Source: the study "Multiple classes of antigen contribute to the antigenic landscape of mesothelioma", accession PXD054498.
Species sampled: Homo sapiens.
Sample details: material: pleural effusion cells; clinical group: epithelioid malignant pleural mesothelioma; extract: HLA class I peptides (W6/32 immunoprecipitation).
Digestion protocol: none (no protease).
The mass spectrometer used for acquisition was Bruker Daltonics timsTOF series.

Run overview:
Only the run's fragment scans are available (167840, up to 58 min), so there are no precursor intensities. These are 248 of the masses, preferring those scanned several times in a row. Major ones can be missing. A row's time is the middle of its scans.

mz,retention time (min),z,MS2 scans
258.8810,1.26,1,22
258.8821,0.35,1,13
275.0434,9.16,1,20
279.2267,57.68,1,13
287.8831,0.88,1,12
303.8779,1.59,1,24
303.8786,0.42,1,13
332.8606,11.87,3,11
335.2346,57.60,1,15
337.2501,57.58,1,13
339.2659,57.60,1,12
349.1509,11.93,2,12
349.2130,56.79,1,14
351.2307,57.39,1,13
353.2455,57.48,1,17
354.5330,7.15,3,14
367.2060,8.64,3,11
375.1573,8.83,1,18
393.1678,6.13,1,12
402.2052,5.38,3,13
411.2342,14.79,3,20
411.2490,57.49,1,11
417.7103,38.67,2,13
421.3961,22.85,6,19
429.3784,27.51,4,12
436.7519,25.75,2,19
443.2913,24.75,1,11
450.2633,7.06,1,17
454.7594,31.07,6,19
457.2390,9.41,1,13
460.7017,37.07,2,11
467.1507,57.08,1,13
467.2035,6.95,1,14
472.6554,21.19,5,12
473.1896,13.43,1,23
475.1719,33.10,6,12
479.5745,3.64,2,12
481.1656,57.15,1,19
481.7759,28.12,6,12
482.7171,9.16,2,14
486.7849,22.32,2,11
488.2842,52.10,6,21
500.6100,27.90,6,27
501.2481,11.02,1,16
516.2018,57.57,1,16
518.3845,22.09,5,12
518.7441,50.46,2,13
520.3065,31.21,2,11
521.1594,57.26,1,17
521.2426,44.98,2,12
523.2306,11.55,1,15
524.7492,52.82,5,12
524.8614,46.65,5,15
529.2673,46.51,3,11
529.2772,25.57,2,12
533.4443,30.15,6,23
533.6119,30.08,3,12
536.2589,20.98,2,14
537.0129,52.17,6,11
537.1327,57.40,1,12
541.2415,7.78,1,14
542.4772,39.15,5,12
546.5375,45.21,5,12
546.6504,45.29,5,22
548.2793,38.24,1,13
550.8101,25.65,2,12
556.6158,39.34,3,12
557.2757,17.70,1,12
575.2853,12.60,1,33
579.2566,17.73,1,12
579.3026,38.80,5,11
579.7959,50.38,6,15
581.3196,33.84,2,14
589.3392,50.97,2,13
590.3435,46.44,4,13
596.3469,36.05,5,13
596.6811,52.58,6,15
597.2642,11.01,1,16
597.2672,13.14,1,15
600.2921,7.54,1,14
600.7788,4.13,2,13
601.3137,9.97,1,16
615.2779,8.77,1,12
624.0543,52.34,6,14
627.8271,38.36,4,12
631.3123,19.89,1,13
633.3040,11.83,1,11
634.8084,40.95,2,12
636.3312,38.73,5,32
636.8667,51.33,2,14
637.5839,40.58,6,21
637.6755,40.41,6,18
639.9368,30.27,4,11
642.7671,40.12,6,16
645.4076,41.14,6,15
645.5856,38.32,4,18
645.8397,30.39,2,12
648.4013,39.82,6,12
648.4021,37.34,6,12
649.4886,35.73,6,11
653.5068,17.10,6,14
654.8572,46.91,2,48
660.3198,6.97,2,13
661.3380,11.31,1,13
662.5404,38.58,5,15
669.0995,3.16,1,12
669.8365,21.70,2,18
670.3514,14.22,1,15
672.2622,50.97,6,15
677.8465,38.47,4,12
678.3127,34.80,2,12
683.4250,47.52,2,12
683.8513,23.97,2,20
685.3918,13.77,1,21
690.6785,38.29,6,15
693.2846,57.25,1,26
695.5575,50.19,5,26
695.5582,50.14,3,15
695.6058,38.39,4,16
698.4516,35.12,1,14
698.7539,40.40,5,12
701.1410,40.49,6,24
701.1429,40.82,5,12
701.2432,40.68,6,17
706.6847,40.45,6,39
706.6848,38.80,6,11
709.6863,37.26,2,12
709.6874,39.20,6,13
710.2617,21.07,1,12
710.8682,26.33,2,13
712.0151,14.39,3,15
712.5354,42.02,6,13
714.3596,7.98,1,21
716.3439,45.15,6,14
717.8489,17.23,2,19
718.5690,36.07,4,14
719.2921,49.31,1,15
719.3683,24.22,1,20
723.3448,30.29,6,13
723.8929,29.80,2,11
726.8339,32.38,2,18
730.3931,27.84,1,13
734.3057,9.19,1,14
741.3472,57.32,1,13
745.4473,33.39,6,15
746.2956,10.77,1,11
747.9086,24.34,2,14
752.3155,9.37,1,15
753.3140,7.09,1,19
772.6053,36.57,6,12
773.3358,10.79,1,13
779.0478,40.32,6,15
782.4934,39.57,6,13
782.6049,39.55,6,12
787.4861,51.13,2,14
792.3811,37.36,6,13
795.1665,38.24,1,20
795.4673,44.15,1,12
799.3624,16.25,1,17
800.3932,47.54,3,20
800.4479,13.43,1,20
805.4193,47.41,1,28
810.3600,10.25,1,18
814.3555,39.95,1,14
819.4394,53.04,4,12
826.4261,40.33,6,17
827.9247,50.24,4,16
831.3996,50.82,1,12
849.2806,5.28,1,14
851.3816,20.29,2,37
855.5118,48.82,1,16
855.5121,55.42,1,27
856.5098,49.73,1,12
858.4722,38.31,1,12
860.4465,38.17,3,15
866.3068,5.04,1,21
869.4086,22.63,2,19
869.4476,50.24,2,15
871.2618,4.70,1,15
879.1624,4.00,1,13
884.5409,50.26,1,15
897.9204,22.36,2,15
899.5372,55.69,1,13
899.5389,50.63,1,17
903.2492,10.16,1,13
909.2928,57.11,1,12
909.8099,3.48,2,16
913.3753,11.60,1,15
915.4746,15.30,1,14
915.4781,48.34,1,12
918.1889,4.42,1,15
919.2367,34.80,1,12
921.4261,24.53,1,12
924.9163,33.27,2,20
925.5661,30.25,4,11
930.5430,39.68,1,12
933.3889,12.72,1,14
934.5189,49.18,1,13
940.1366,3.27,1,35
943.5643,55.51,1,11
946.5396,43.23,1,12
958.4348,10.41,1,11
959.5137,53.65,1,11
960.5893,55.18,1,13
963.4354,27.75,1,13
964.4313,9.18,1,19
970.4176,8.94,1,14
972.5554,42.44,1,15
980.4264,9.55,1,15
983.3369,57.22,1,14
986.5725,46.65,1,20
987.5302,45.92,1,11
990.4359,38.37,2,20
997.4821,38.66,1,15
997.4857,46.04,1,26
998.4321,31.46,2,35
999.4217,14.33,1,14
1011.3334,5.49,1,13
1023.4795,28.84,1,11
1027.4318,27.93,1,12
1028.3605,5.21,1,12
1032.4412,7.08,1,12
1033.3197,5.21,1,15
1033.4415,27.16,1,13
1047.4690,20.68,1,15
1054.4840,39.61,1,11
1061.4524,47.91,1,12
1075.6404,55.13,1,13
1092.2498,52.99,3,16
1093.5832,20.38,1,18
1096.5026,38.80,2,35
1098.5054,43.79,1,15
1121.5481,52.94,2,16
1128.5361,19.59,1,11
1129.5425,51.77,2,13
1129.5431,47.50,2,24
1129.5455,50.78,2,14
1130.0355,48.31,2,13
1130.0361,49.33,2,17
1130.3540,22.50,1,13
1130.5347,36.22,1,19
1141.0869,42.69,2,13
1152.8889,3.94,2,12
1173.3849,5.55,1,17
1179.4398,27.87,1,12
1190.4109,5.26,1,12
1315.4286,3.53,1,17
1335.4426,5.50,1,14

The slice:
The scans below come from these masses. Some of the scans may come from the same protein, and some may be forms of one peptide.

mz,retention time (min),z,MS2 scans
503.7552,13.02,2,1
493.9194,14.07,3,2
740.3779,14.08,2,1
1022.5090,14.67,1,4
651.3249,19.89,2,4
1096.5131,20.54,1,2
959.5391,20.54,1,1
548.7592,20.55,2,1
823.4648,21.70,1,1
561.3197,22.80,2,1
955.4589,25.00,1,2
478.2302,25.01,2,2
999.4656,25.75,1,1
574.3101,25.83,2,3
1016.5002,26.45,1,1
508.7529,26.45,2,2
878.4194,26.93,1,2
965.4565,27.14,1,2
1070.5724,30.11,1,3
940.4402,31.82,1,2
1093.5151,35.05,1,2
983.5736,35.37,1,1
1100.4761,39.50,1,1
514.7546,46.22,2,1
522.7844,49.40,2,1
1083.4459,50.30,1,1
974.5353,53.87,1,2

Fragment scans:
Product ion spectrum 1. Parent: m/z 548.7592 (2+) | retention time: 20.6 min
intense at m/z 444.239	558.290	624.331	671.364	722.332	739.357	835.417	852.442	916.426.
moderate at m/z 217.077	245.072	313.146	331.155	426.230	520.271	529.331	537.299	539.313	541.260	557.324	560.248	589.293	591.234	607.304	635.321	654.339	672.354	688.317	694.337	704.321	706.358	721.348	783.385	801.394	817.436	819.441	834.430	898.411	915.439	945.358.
Annotated peaks:
mz,ion
245.072,b2+
313.146,int. DSK-H2O
331.155,int. DSK
444.239,int. LDSK
520.271,y4-NH3+
537.299,y4+
607.304,y5-NH3+
624.331,y5+
688.317,b6+
721.348,y6-H2O+
722.332,y6-NH3+
739.357,y6+
783.385,b7-H2O+
801.394,b7+
834.430,y7-H2O+
835.417,y7-NH3+
852.442,y7+
898.411,b8-NH3+
915.439,b8+
Best match: DELDSKLNY
Assignment confidence: firm
Protein: Rho GDP-dissociation inhibitor 2 (ARHGDIB, P52566)

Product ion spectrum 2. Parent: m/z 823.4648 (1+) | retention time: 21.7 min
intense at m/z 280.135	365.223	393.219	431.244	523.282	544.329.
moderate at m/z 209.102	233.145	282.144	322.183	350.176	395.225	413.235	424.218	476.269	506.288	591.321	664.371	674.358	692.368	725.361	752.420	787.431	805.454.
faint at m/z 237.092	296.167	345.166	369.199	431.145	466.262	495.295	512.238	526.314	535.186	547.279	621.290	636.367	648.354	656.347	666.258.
Annotated peaks:
mz,ion
209.102,b2+
233.145,y2+
280.135,b3+
322.183,int. HAL
365.223,a4+
393.219,b4+
413.235,y4-H2O+
431.244,y4+
526.314,y5-H2O+
544.329,y5+
591.321,b6+
664.371,a7+
674.358,b7-H2O+
692.368,b7+
752.420,y7+
805.454,prec-H2O+
Best match: AHALPTTL
Assignment confidence: firm
Protein: Procollagen galactosyltransferase 1 (COLGALT1, Q8NBJ5)

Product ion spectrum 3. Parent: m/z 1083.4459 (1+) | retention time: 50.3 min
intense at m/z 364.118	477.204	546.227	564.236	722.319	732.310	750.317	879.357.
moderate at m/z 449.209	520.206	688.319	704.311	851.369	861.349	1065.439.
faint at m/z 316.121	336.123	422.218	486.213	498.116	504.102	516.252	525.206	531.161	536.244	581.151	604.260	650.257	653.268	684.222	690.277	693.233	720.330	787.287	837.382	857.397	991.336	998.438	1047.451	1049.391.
Annotated peaks:
mz,ion
316.121,y2-H2O+
336.123,a3+
364.118,b3+
449.209,a4+
477.204,b4+
520.206,y3+
536.244,a5+
546.227,b5-H2O+
564.236,b5+
720.330,y5+
722.319,a6+
732.310,b6-H2O+
750.317,b6+
851.369,a7+
857.397,y6+
861.349,b7-H2O+
879.357,b7+
1065.439,prec-H2O+
Best match: [-17.0265]-QDHLSWEW
Assignment confidence: firm
Protein: Rho GDP-dissociation inhibitor 2 (ARHGDIB, P52566)

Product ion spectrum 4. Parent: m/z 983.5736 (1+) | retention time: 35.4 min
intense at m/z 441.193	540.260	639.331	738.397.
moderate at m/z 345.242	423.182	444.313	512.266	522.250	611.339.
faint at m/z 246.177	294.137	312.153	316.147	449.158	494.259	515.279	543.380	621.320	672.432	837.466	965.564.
Annotated peaks:
mz,ion
246.177,y2+
312.153,b3+
316.147,int. SEV
345.242,y3+
423.182,b4-H2O+
441.193,b4+
444.313,y4+
512.266,a5+
522.250,b5-H2O+
540.260,b5+
543.380,y5+
611.339,a6+
621.320,b6-H2O+
639.331,b6+
672.432,y6+
738.397,b7+
837.466,b8+
965.564,prec-H2O+
Best match: [-17.0265]-QISEVVVVK
Assignment confidence: firm
Protein: Cold-inducible RNA-binding protein (CIRBP, Q14011)

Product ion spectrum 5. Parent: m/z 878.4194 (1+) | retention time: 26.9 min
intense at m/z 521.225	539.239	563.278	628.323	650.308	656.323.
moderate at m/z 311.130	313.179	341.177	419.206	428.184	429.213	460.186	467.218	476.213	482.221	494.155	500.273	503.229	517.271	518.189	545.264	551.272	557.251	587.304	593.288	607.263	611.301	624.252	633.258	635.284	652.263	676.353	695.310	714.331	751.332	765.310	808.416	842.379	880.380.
Annotated peaks:
mz,ion
341.177,int. PSGV
482.221,b5-H2O+
539.239,b6-H2O+
545.264,y6-H2O+
557.251,b6+
563.278,y6+
628.323,a7+
650.308,y7+
656.323,b7+
695.310,b8-H2O+
Best match: EVSPSGVGF
Assignment confidence: firm
Protein: Aftiphilin (AFTPH, Q6ULP2)

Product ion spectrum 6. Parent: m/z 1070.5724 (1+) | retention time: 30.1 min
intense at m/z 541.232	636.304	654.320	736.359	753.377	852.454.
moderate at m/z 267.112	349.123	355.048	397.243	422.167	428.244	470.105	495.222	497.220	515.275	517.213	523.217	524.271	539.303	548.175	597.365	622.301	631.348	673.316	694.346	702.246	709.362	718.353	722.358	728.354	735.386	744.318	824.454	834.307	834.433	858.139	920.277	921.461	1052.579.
Annotated peaks:
mz,ion
428.244,int. NTIV
523.217,b5-H2O+
541.232,b5+
636.304,b6-H2O+
654.320,b6+
735.386,b7-H2O+
736.359,b7-NH3+
753.377,b7+
824.454,a8+
834.433,b8-H2O+
852.454,b8+
921.461,b9-H2O+
1052.579,prec-H2O+
Best match: THSNTIVVSL
Assignment confidence: good
Protein: Syntaxin-5 (STX5, Q13190)

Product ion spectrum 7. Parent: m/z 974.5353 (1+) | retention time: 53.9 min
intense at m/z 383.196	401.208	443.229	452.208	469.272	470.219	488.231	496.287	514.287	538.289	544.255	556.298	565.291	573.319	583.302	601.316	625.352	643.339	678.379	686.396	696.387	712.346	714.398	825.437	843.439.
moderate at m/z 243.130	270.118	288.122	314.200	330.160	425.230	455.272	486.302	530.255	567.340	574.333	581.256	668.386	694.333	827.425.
Annotated peaks:
mz,ion
243.130,y2-H2O+
314.200,int. ISL
330.160,int. ESI
470.219,b5-H2O+
488.231,b5+
573.319,a6+
574.333,y5+
583.302,b6-H2O+
601.316,b6+
686.396,a7+
696.387,b7-H2O+
714.398,b7+
825.437,b8-H2O+
843.439,b8+
Best match: AESISLLEL
Assignment confidence: firm
Protein: Double-strand-break repair protein rad21 homolog (RAD21, O60216)

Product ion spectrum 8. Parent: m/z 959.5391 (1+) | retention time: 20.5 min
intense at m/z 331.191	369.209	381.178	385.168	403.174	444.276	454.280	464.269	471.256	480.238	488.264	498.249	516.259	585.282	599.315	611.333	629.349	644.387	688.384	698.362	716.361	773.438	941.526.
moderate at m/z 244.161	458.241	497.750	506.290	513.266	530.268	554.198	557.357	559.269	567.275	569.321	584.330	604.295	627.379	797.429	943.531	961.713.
Annotated peaks:
mz,ion
244.161,y2+
331.191,y3+
385.168,b4-H2O+
403.174,b4+
444.276,y4+
488.264,a5+
498.249,b5-H2O+
516.259,b5+
557.357,y5+
611.333,b6-H2O+
629.349,b6+
644.387,y6+
688.384,a7+
698.362,b7-H2O+
716.361,b7+
773.438,y7+
941.526,prec-H2O+
Best match: SVESIISPK
Assignment confidence: firm
Protein: Double-strand-break repair protein rad21 homolog (RAD21, O60216)

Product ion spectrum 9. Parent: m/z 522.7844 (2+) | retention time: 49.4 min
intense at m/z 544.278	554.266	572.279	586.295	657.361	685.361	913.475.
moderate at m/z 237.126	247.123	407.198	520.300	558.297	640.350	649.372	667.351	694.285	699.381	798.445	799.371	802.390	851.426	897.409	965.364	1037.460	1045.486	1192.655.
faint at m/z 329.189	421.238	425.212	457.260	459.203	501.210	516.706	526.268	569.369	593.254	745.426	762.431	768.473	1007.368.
Annotated peaks:
mz,ion
247.123,y2+
407.198,b4-H2O+
425.212,b4+
544.278,a5+
554.266,b5-H2O+
572.279,b5+
657.361,a6+
667.351,b6-H2O+
685.361,b6+
798.445,b7+
913.475,b8+
Best match: VHSTFLIDL
Assignment confidence: firm
Protein: Procollagen galactosyltransferase 1 (COLGALT1, Q8NBJ5) (or a close relative)

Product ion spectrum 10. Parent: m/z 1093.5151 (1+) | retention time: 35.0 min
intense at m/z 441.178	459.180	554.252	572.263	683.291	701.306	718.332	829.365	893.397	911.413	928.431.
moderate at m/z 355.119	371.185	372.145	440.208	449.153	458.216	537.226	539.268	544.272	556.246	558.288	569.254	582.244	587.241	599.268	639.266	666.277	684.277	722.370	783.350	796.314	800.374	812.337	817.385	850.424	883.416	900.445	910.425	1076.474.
Annotated peaks:
mz,ion
371.185,int. LEQ
372.145,b3+
458.216,int. EQSL
459.180,b4+
544.272,a5+
554.252,b5-H2O+
572.263,b5+
683.291,b6-H2O+
684.277,b6-NH3+
701.306,b6+
722.370,y6+
812.337,b7-NH3+
829.365,b7+
850.424,y7+
900.445,a8+
910.425,b8-H2O+
928.431,b8+
1076.474,prec-NH3+
Best match: NEQSLEQVF
Assignment confidence: firm
Protein: Cold-inducible RNA-binding protein (CIRBP, Q14011)

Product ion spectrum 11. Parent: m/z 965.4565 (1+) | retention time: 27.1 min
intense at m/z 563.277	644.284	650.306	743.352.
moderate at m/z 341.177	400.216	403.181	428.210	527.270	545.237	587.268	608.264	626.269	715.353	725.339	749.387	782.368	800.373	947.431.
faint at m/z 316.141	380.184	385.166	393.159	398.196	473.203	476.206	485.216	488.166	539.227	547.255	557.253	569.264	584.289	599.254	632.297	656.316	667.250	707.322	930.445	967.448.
Against scan 5, the neutral mass is about 87.04 Da heavier. Shared peaks include scan 5's y6+ and y7+. Shifted by that mass: that scan's b6+ to 644.284 (b7+ here), b7+ to 743.352 (b8+ here).
Annotated peaks:
mz,ion
316.141,b3+
341.177,int. PSGV
398.196,int. PSGVG
403.181,b4+
563.277,y6+
569.264,b6-H2O+
587.268,b6+
626.269,b7-H2O+
632.297,y7-H2O+
644.284,b7+
650.306,y7+
715.353,a8+
725.339,b8-H2O+
743.352,b8+
749.387,y8+
782.368,b9-H2O+
800.373,b9+
947.431,prec-H2O+
Best match: SEVSPSGVGF
Assignment confidence: firm
Protein: Aftiphilin (AFTPH, Q6ULP2)

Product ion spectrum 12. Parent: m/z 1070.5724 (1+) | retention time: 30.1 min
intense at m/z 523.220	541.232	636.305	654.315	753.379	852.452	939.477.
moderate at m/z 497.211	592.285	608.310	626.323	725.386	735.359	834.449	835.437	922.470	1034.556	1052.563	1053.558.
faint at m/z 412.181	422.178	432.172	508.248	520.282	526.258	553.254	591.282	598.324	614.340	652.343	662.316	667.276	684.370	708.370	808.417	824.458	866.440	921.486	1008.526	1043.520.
The same precursor as scan 6 and at about the same time. Recurring here: scan 6's b5+, b6+, b7+ and b8+.
Annotated peaks:
mz,ion
523.220,b5-H2O+
541.232,b5+
626.323,a6+
636.305,b6-H2O+
654.315,b6+
725.386,a7+
753.379,b7+
824.458,a8+
834.449,b8-H2O+
852.452,b8+
939.477,b9+
1052.563,prec-H2O+
1053.558,prec-NH3+
Best match: THSNTIVVSL
Assignment confidence: firm
Protein: Syntaxin-5 (STX5, Q13190)

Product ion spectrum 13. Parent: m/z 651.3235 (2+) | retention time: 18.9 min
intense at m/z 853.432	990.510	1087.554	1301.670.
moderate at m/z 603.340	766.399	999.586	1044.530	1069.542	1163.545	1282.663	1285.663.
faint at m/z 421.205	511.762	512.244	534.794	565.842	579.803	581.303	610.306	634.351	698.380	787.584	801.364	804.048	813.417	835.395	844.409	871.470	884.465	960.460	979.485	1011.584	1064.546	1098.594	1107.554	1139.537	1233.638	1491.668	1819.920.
Annotated peaks:
mz,ion
603.340,y5+
766.399,y6+
853.432,y7+
990.510,y8+
1069.542,y9-H2O+
1087.554,y9+
Best match: DVPHSYSVLER
Assignment confidence: firm
Protein: Programmed cell death protein 4 (PDCD4, Q53EL6)

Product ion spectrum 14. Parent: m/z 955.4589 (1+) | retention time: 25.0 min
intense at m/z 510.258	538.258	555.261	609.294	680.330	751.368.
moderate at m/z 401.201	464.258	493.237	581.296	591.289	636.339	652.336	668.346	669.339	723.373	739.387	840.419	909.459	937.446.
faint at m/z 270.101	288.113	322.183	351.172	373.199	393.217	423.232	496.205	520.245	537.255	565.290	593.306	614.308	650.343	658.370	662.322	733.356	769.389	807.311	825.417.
Annotated peaks:
mz,ion
288.113,b3+
322.183,int. ALH
351.172,int. HAAA
373.199,a4+
393.217,int. ALHA
401.201,b4+
423.232,int. TALH
510.258,a5+
520.245,b5-H2O+
538.258,b5+
555.261,y5+
581.296,a6+
591.289,b6-H2O+
609.294,b6+
652.336,a7+
662.322,b7-H2O+
668.346,y6+
680.330,b7+
723.373,a8+
733.356,b8-H2O+
739.387,y7+
751.368,b8+
840.419,y8+
937.446,prec-H2O+
Best match: DTALHAAAW
Assignment confidence: firm
Protein: Osteoclast-stimulating factor 1 (OSTF1, Q92882)

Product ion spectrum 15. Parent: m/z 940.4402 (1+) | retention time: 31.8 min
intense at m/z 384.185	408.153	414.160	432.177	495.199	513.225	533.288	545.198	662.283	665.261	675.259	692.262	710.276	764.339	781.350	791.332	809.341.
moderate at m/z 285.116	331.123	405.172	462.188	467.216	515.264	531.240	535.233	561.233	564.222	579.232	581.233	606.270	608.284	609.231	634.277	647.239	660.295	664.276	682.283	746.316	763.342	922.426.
Annotated peaks:
mz,ion
331.123,int. ESGG
408.153,b3+
533.288,y6+
581.233,a6+
609.231,b6+
682.283,a7+
692.262,b7-H2O+
710.276,b7+
781.350,a8+
791.332,b8-H2O+
809.341,b8+
922.426,prec-H2O+
Best match: FMESGGTVL
Assignment confidence: fair
Alternatives: FMESSQVL, speculative
Protein: Protein SGT1 homolog (SUGT1, Q9Y2Z0), if the peptide is right

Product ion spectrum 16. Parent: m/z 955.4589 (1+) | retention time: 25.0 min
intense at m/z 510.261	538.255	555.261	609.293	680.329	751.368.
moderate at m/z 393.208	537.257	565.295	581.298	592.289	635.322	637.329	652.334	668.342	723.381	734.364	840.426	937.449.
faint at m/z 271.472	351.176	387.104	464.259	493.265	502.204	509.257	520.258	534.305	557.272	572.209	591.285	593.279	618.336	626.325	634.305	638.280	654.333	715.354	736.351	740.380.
The same precursor as scan 14 and at about the same time. The peaks in common include that scan's b5+, b6+, b7+, b8+, y5+, y6+ and y8+.
Annotated peaks:
mz,ion
351.176,int. HAAA
510.261,a5+
538.255,b5+
555.261,y5+
581.298,a6+
591.285,b6-H2O+
609.293,b6+
652.334,a7+
668.342,y6+
680.329,b7+
751.368,b8+
840.426,y8+
937.449,prec-H2O+
Best match: DTALHAAAW
Assignment confidence: firm
Protein: Osteoclast-stimulating factor 1 (OSTF1, Q92882)

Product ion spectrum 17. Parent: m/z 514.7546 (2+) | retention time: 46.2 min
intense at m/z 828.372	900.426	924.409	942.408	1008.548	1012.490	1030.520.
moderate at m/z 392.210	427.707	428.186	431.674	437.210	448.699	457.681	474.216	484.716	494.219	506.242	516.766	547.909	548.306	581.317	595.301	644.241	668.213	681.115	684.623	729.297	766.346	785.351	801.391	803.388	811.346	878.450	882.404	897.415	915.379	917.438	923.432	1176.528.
Annotated peaks: nothing assigned
Best match: no peptide assigned

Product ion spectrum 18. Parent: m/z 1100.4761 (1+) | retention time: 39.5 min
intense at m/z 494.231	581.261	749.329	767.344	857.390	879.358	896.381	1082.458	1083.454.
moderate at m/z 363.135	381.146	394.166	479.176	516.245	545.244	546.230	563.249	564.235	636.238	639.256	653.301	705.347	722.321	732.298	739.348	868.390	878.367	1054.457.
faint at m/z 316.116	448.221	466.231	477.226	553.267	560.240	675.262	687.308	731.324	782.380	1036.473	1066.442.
Against scan 3, this peptide measures about 17.03 Da heavier. Recurring here: scan 3's y6+. Shifted by that mass: scan 3's b3+ to 381.146, b4+ to 494.231, b5+ to 581.261, b6+ to 767.344, b7+ to 896.381.
Annotated peaks:
mz,ion
381.146,b3+
466.231,a4+
494.231,b4+
516.245,int. LSWE
553.267,a5+
563.249,b5-H2O+
564.235,b5-NH3+
581.261,b5+
739.348,a6+
749.329,b6-H2O+
767.344,b6+
857.390,y6+
868.390,a7+
878.367,b7-H2O+
879.358,b7-NH3+
896.381,b7+
1082.458,prec-H2O+
1083.454,prec-NH3+
Best match: QDHLSWEW
Assignment confidence: firm
Protein: Rho GDP-dissociation inhibitor 2 (ARHGDIB, P52566)

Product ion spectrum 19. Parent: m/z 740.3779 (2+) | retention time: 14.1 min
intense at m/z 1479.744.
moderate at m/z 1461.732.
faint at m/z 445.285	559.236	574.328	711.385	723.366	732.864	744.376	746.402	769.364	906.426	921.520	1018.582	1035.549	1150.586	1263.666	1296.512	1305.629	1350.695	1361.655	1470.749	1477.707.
Annotated peaks:
mz,ion
445.285,y4+
559.236,b5+
574.328,y5+
711.385,y6+
769.364,b7+
906.426,b8+
921.520,y8+
1035.549,y9+
1150.586,y10+
1263.666,y11+
1305.629,b12+
1350.695,y12+
1479.744,prec+
Best match: ESIDNPLHEAAKR
Assignment confidence: firm
Protein: Osteoclast-stimulating factor 1 (OSTF1, Q92882)

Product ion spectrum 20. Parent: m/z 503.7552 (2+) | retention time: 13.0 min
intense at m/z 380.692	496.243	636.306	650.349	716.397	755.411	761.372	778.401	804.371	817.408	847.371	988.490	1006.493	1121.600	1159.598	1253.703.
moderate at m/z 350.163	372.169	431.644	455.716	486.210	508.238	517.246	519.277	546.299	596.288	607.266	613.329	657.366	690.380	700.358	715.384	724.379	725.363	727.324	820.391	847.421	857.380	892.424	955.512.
Annotated peaks: nothing assigned
Best match: not identified

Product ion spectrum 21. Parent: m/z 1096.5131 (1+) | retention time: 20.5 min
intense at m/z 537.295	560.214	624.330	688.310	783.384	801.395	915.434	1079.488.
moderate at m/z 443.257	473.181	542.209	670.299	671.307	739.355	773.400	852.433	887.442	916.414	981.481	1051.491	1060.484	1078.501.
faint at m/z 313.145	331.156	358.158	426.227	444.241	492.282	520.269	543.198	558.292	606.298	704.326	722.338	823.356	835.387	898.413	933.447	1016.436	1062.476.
Same neutral mass as scan 1, at another charge and at about the same time. Recurring here: scan 1's b6+, b7+, b8+, y4+, y5+, y6+ and y7+.
Annotated peaks:
mz,ion
313.145,int. DSK-H2O
331.156,int. DSK
358.158,b3+
443.257,int. SKLN
444.241,int. LDSK
473.181,b4+
520.269,y4-NH3+
537.295,y4+
542.209,b5-H2O+
560.214,b5+
624.330,y5+
670.299,b6-H2O+
688.310,b6+
739.355,y6+
773.400,a7+
783.384,b7-H2O+
801.395,b7+
852.433,y7+
887.442,a8+
898.413,b8-NH3+
915.434,b8+
981.481,y8+
1078.501,prec-H2O+
1079.488,prec-NH3+
Best match: DELDSKLNY
Assignment confidence: firm
Protein: Rho GDP-dissociation inhibitor 2 (ARHGDIB, P52566)

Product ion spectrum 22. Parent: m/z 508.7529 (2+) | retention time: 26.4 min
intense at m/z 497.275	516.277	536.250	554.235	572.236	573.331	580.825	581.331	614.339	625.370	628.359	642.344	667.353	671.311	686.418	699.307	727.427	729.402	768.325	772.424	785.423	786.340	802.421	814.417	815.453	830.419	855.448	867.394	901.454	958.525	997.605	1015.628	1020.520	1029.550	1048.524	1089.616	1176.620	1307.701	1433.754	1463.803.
Annotated peaks:
mz,ion
536.250,b5+
671.311,a6+
699.307,b6+
768.325,b7-H2O+
786.340,b7+
802.421,y7+
867.394,b8-H2O+
901.454,y8+
Best match: DVPHSYSVL
Assignment confidence: firm
Protein: Programmed cell death protein 4 (PDCD4, Q53EL6)
Apparently also in the isolation window: LDKLTGVFAPRPSTGPHKL, charge 4, m/z 509.29; its peaks: b6+ 628.359, b7+ 727.427, y10+ 1089.616, y14+ 1463.803

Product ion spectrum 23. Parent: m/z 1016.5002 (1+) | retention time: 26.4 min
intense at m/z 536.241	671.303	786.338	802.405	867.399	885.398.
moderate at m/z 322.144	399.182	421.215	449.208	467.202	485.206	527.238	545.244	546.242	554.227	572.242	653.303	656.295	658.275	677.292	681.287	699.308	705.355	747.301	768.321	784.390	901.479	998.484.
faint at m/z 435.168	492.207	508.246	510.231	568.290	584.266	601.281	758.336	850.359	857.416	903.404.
Same neutral mass as scan 22, at another charge and at about the same time. Recurring here: that scan's b5+, b6+, b7+ and y7+.
Annotated peaks:
mz,ion
322.144,int. PHS
421.215,a4+
449.208,b4+
485.206,int. PHSY
508.246,a5+
536.241,b5+
568.290,y5+
572.242,int. PHSYS
671.303,a6+
681.287,b6-H2O+
699.308,b6+
705.355,y6+
758.336,a7+
768.321,b7-H2O+
784.390,y7-H2O+
786.338,b7+
802.405,y7+
857.416,a8+
867.399,b8-H2O+
885.398,b8+
901.479,y8+
998.484,prec-H2O+
Best match: DVPHSYSVL
Assignment confidence: firm
Protein: Programmed cell death protein 4 (PDCD4, Q53EL6)

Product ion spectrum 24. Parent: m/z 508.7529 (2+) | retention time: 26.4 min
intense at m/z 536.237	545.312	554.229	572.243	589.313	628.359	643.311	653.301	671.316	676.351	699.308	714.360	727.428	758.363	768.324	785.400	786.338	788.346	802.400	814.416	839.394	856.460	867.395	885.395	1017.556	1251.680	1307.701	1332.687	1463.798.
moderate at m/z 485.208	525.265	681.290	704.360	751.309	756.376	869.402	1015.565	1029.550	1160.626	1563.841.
Same precursor as scan 22 and at about the same time. Shared peaks include that scan's b5+, b6+ and b7+.
Annotated peaks:
mz,ion
485.208,int. PHSY
536.237,b5+
572.243,int. PHSYS
671.316,a6+
681.290,b6-H2O+
699.308,b6+
768.324,b7-H2O+
786.338,b7+
802.400,y7+
867.395,b8-H2O+
885.395,b8+
Best match: DVPHSYSVL
Assignment confidence: firm
Protein: Programmed cell death protein 4 (PDCD4, Q53EL6)
Apparently also in the isolation window: LDKLTGVFAPRPSTGPHKL, charge 4, m/z 509.29; its peaks: b6+ 628.359, b7+ 727.428, y11+ 1160.626, y12+ 1307.701, y14+ 1463.798

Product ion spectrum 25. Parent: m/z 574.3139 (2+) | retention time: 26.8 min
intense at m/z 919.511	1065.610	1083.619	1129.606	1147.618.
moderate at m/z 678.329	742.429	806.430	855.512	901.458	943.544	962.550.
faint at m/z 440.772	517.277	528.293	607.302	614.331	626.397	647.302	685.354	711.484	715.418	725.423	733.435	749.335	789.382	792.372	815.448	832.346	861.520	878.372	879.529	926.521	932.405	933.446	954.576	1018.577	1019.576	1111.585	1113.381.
Annotated peaks:
mz,ion
614.331,y5-CH4SO+
626.397,b5+
678.329,y5+
742.429,y6-CH4SO+
806.430,y6+
855.512,y7-CH4SO+
879.529,b8-CH4SO+
919.511,y7+
926.521,b8-NH3+
943.544,b8+
954.576,y8-CH4SO+
1018.577,y8+
1147.618,prec+
Best match: EVLKRLGM[+15.9949]W
Assignment confidence: firm
Protein: Methylenetetrahydrofolate reductase (NADPH) (MTHFR, P42898)

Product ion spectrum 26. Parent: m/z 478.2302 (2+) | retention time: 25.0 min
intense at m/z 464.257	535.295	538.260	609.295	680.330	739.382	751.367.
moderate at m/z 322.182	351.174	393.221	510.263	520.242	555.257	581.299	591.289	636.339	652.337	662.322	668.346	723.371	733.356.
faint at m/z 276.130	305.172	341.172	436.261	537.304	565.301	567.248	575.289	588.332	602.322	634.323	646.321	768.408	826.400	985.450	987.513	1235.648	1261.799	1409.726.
Same neutral mass as scan 14, at another charge and at about the same time. The peaks in common include that scan's b5+, b6+, b7+, b8+, y5+, y6+ and y7+.
Annotated peaks:
mz,ion
276.130,y2+
322.182,int. ALH
351.174,int. HAAA
393.221,int. ALHA
510.263,a5+
520.242,b5-H2O+
538.260,b5+
555.257,y5+
581.299,a6+
591.289,b6-H2O+
609.295,b6+
652.337,a7+
662.322,b7-H2O+
668.346,y6+
680.330,b7+
723.371,a8+
733.356,b8-H2O+
739.382,y7+
751.367,b8+
Best match: DTALHAAAW
Assignment confidence: firm
Protein: Osteoclast-stimulating factor 1 (OSTF1, Q92882)

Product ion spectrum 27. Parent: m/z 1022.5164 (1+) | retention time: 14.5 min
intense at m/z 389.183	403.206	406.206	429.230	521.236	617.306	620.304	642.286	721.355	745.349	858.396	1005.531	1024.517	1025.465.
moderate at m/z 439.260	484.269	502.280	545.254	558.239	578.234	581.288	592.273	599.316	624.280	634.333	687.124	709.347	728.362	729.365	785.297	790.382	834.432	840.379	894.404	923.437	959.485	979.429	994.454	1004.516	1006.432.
Annotated peaks:
mz,ion
403.206,b4+
406.206,y3+
429.230,int. ITVD
484.269,b5-H2O+
502.280,b5+
521.236,y4+
599.316,b6-H2O+
617.306,b6+
620.304,y5+
721.355,y6+
728.362,b7-NH3+
745.349,b7+
834.432,y7+
858.396,b8-H2O+
1004.516,prec-H2O+
Best match: STITVDQMK
Assignment confidence: firm
Protein: Programmed cell death protein 4 (PDCD4, Q53EL6)

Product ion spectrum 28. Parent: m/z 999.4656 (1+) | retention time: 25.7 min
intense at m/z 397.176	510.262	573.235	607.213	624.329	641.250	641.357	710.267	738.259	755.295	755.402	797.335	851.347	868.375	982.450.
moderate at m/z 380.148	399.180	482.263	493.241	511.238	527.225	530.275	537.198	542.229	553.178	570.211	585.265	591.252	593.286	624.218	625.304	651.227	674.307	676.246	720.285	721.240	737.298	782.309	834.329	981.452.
Annotated peaks:
mz,ion
397.176,int. NPNA
510.262,int. PNANL
570.211,b5+
624.218,b6-NH3+
624.329,y6-NH3+
641.250,b6+
641.357,y6+
738.259,b7-NH3+
755.295,b7+
755.402,y7+
851.347,b8-NH3+
868.375,b8+
981.452,prec-H2O+
982.450,prec-NH3+
Best match: DENPNANLL
Assignment confidence: firm
Protein: Serine/threonine-protein phosphatase 6 regulatory subunit 1 (PPP6R1, Q9UPN7)

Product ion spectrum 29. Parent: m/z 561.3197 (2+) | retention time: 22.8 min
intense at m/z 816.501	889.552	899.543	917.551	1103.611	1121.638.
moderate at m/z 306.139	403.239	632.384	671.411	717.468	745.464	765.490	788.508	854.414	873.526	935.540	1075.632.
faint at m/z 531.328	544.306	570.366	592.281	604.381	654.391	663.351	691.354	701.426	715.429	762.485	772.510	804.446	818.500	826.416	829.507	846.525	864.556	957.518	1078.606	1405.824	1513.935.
Annotated peaks:
mz,ion
306.139,y2+
403.239,b3+
531.328,b4+
604.381,a5+
632.384,b5+
717.468,a6+
745.464,b6+
788.508,a7+
816.501,b7+
889.552,a8+
899.543,b8-H2O+
917.551,b8+
957.518,y8-NH3+
1121.638,prec+
Best match: FVRKTLATW
Assignment confidence: good
Protein: Bcl-2-related ovarian killer protein (BOK, Q9UMX3)

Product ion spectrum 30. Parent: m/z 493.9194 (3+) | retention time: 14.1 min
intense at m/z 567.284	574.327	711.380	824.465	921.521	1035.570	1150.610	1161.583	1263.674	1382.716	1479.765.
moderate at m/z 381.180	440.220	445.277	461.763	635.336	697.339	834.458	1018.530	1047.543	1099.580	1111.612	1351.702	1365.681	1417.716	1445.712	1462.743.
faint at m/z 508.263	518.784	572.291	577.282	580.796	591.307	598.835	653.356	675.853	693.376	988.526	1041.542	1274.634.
Same neutral mass as scan 19, at another charge and at about the same time. Shared peaks include that scan's y4+, y5+, y6+, y8+, y9+, y10+ and y11+.
Annotated peaks:
mz,ion
445.277,y4+
567.284,y10-NH3++
574.327,y5+
675.853,y12++
693.376,y6-H2O+
711.380,y6+
824.465,y7+
921.521,y8+
1018.530,y9-NH3+
1035.570,y9+
1150.610,y10+
1263.674,y11+
1479.765,prec+
Best match: ESIDNPLHEAAKR
Assignment confidence: firm
Protein: Osteoclast-stimulating factor 1 (OSTF1, Q92882)

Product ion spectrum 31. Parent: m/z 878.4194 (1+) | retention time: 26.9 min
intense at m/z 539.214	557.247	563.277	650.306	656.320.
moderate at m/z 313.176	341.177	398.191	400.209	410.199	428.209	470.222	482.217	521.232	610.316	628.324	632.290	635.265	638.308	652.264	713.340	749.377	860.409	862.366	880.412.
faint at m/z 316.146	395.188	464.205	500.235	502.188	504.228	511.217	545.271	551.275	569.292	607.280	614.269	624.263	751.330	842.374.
Same precursor as scan 5 and at about the same time. Recurring here: scan 5's b6+, b7+, y6+ and y7+.
Annotated peaks:
mz,ion
316.146,b3+
341.177,int. PSGV
395.188,b4-H2O+
482.217,b5-H2O+
500.235,b5+
545.271,y6-H2O+
557.247,b6+
563.277,y6+
628.324,a7+
632.290,y7-H2O+
638.308,b7-H2O+
650.306,y7+
656.320,b7+
713.340,b8+
749.377,y8+
860.409,prec-H2O+
Best match: EVSPSGVGF
Assignment confidence: firm
Protein: Aftiphilin (AFTPH, Q6ULP2)

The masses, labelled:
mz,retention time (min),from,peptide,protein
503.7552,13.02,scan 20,unlabelled,-
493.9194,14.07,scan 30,ESIDNPLHEAAKR,OSTF1
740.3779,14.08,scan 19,ESIDNPLHEAAKR,OSTF1
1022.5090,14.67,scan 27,STITVDQMK,PDCD4
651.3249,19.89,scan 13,DVPHSYSVLER,PDCD4
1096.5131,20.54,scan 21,DELDSKLNY,ARHGDIB
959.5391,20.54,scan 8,SVESIISPK,RAD21
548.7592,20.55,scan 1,DELDSKLNY,ARHGDIB
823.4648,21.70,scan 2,AHALPTTL,COLGALT1
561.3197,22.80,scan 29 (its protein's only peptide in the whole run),FVRKTLATW,BOK (rests on one peptide)
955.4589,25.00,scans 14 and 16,DTALHAAAW,OSTF1
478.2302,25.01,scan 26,DTALHAAAW,OSTF1
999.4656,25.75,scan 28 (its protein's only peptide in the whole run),DENPNANLL,PPP6R1 (rests on one peptide)
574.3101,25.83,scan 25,EVLKRLGM[+15.9949]W,MTHFR
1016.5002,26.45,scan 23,DVPHSYSVL,PDCD4
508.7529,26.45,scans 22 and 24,DVPHSYSVL,PDCD4
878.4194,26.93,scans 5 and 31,EVSPSGVGF,AFTPH
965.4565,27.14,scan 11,SEVSPSGVGF,AFTPH
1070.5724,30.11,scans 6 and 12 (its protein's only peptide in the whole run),THSNTIVVSL,STX5 (rests on one peptide)
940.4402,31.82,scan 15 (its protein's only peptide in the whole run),FMESGGTVL (uncertain),"SUGT1, if the peptide is right (rests on one peptide)"
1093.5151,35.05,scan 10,NEQSLEQVF,CIRBP
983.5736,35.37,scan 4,[-17.0265]-QISEVVVVK,CIRBP
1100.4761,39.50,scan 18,QDHLSWEW,ARHGDIB
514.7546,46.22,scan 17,unlabelled,-
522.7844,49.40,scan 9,VHSTFLIDL,COLGALT1 (or a close relative)
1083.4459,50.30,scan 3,[-17.0265]-QDHLSWEW,ARHGDIB
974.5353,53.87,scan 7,AESISLLEL,RAD21

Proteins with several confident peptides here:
- Scans 1, 3, 18 and 21: 2 peptides of Rho GDP-dissociation inhibitor 2 (ARHGDIB, P52566). These scans cover residues 16-24 and 184-191 of its 201 residues.
- Scans 2 and 9: 2 peptides of Procollagen galactosyltransferase 1 (COLGALT1, Q8NBJ5). These scans cover residues 64-71 and 234-242 of its 622 residues. 1 of the peptides could also come from a close relative.
- Scans 4 and 10: 2 peptides of Cold-inducible RNA-binding protein (CIRBP, Q14011). These scans cover residues 18-26 and 31-39 of its 172 residues.
- Scans 5, 11 and 31: 2 peptides of Aftiphilin (AFTPH, Q6ULP2). These scans cover residues 35-44 of its 936 residues.
- Scans 7 and 8: 2 peptides of Double-strand-break repair protein rad21 homolog (RAD21, O60216). These scans cover residues 40-48 and 576-584 of its 631 residues.
- Scans 13, 22, 23, 24 and 27: 3 peptides of Programmed cell death protein 4 (PDCD4, Q53EL6). These scans cover residues 394-402 and 418-428 of its 469 residues.
- Scans 14, 16, 19, 26 and 30: 2 peptides of Osteoclast-stimulating factor 1 (OSTF1, Q92882). These scans cover residues 71-83 and 141-149 of its 214 residues.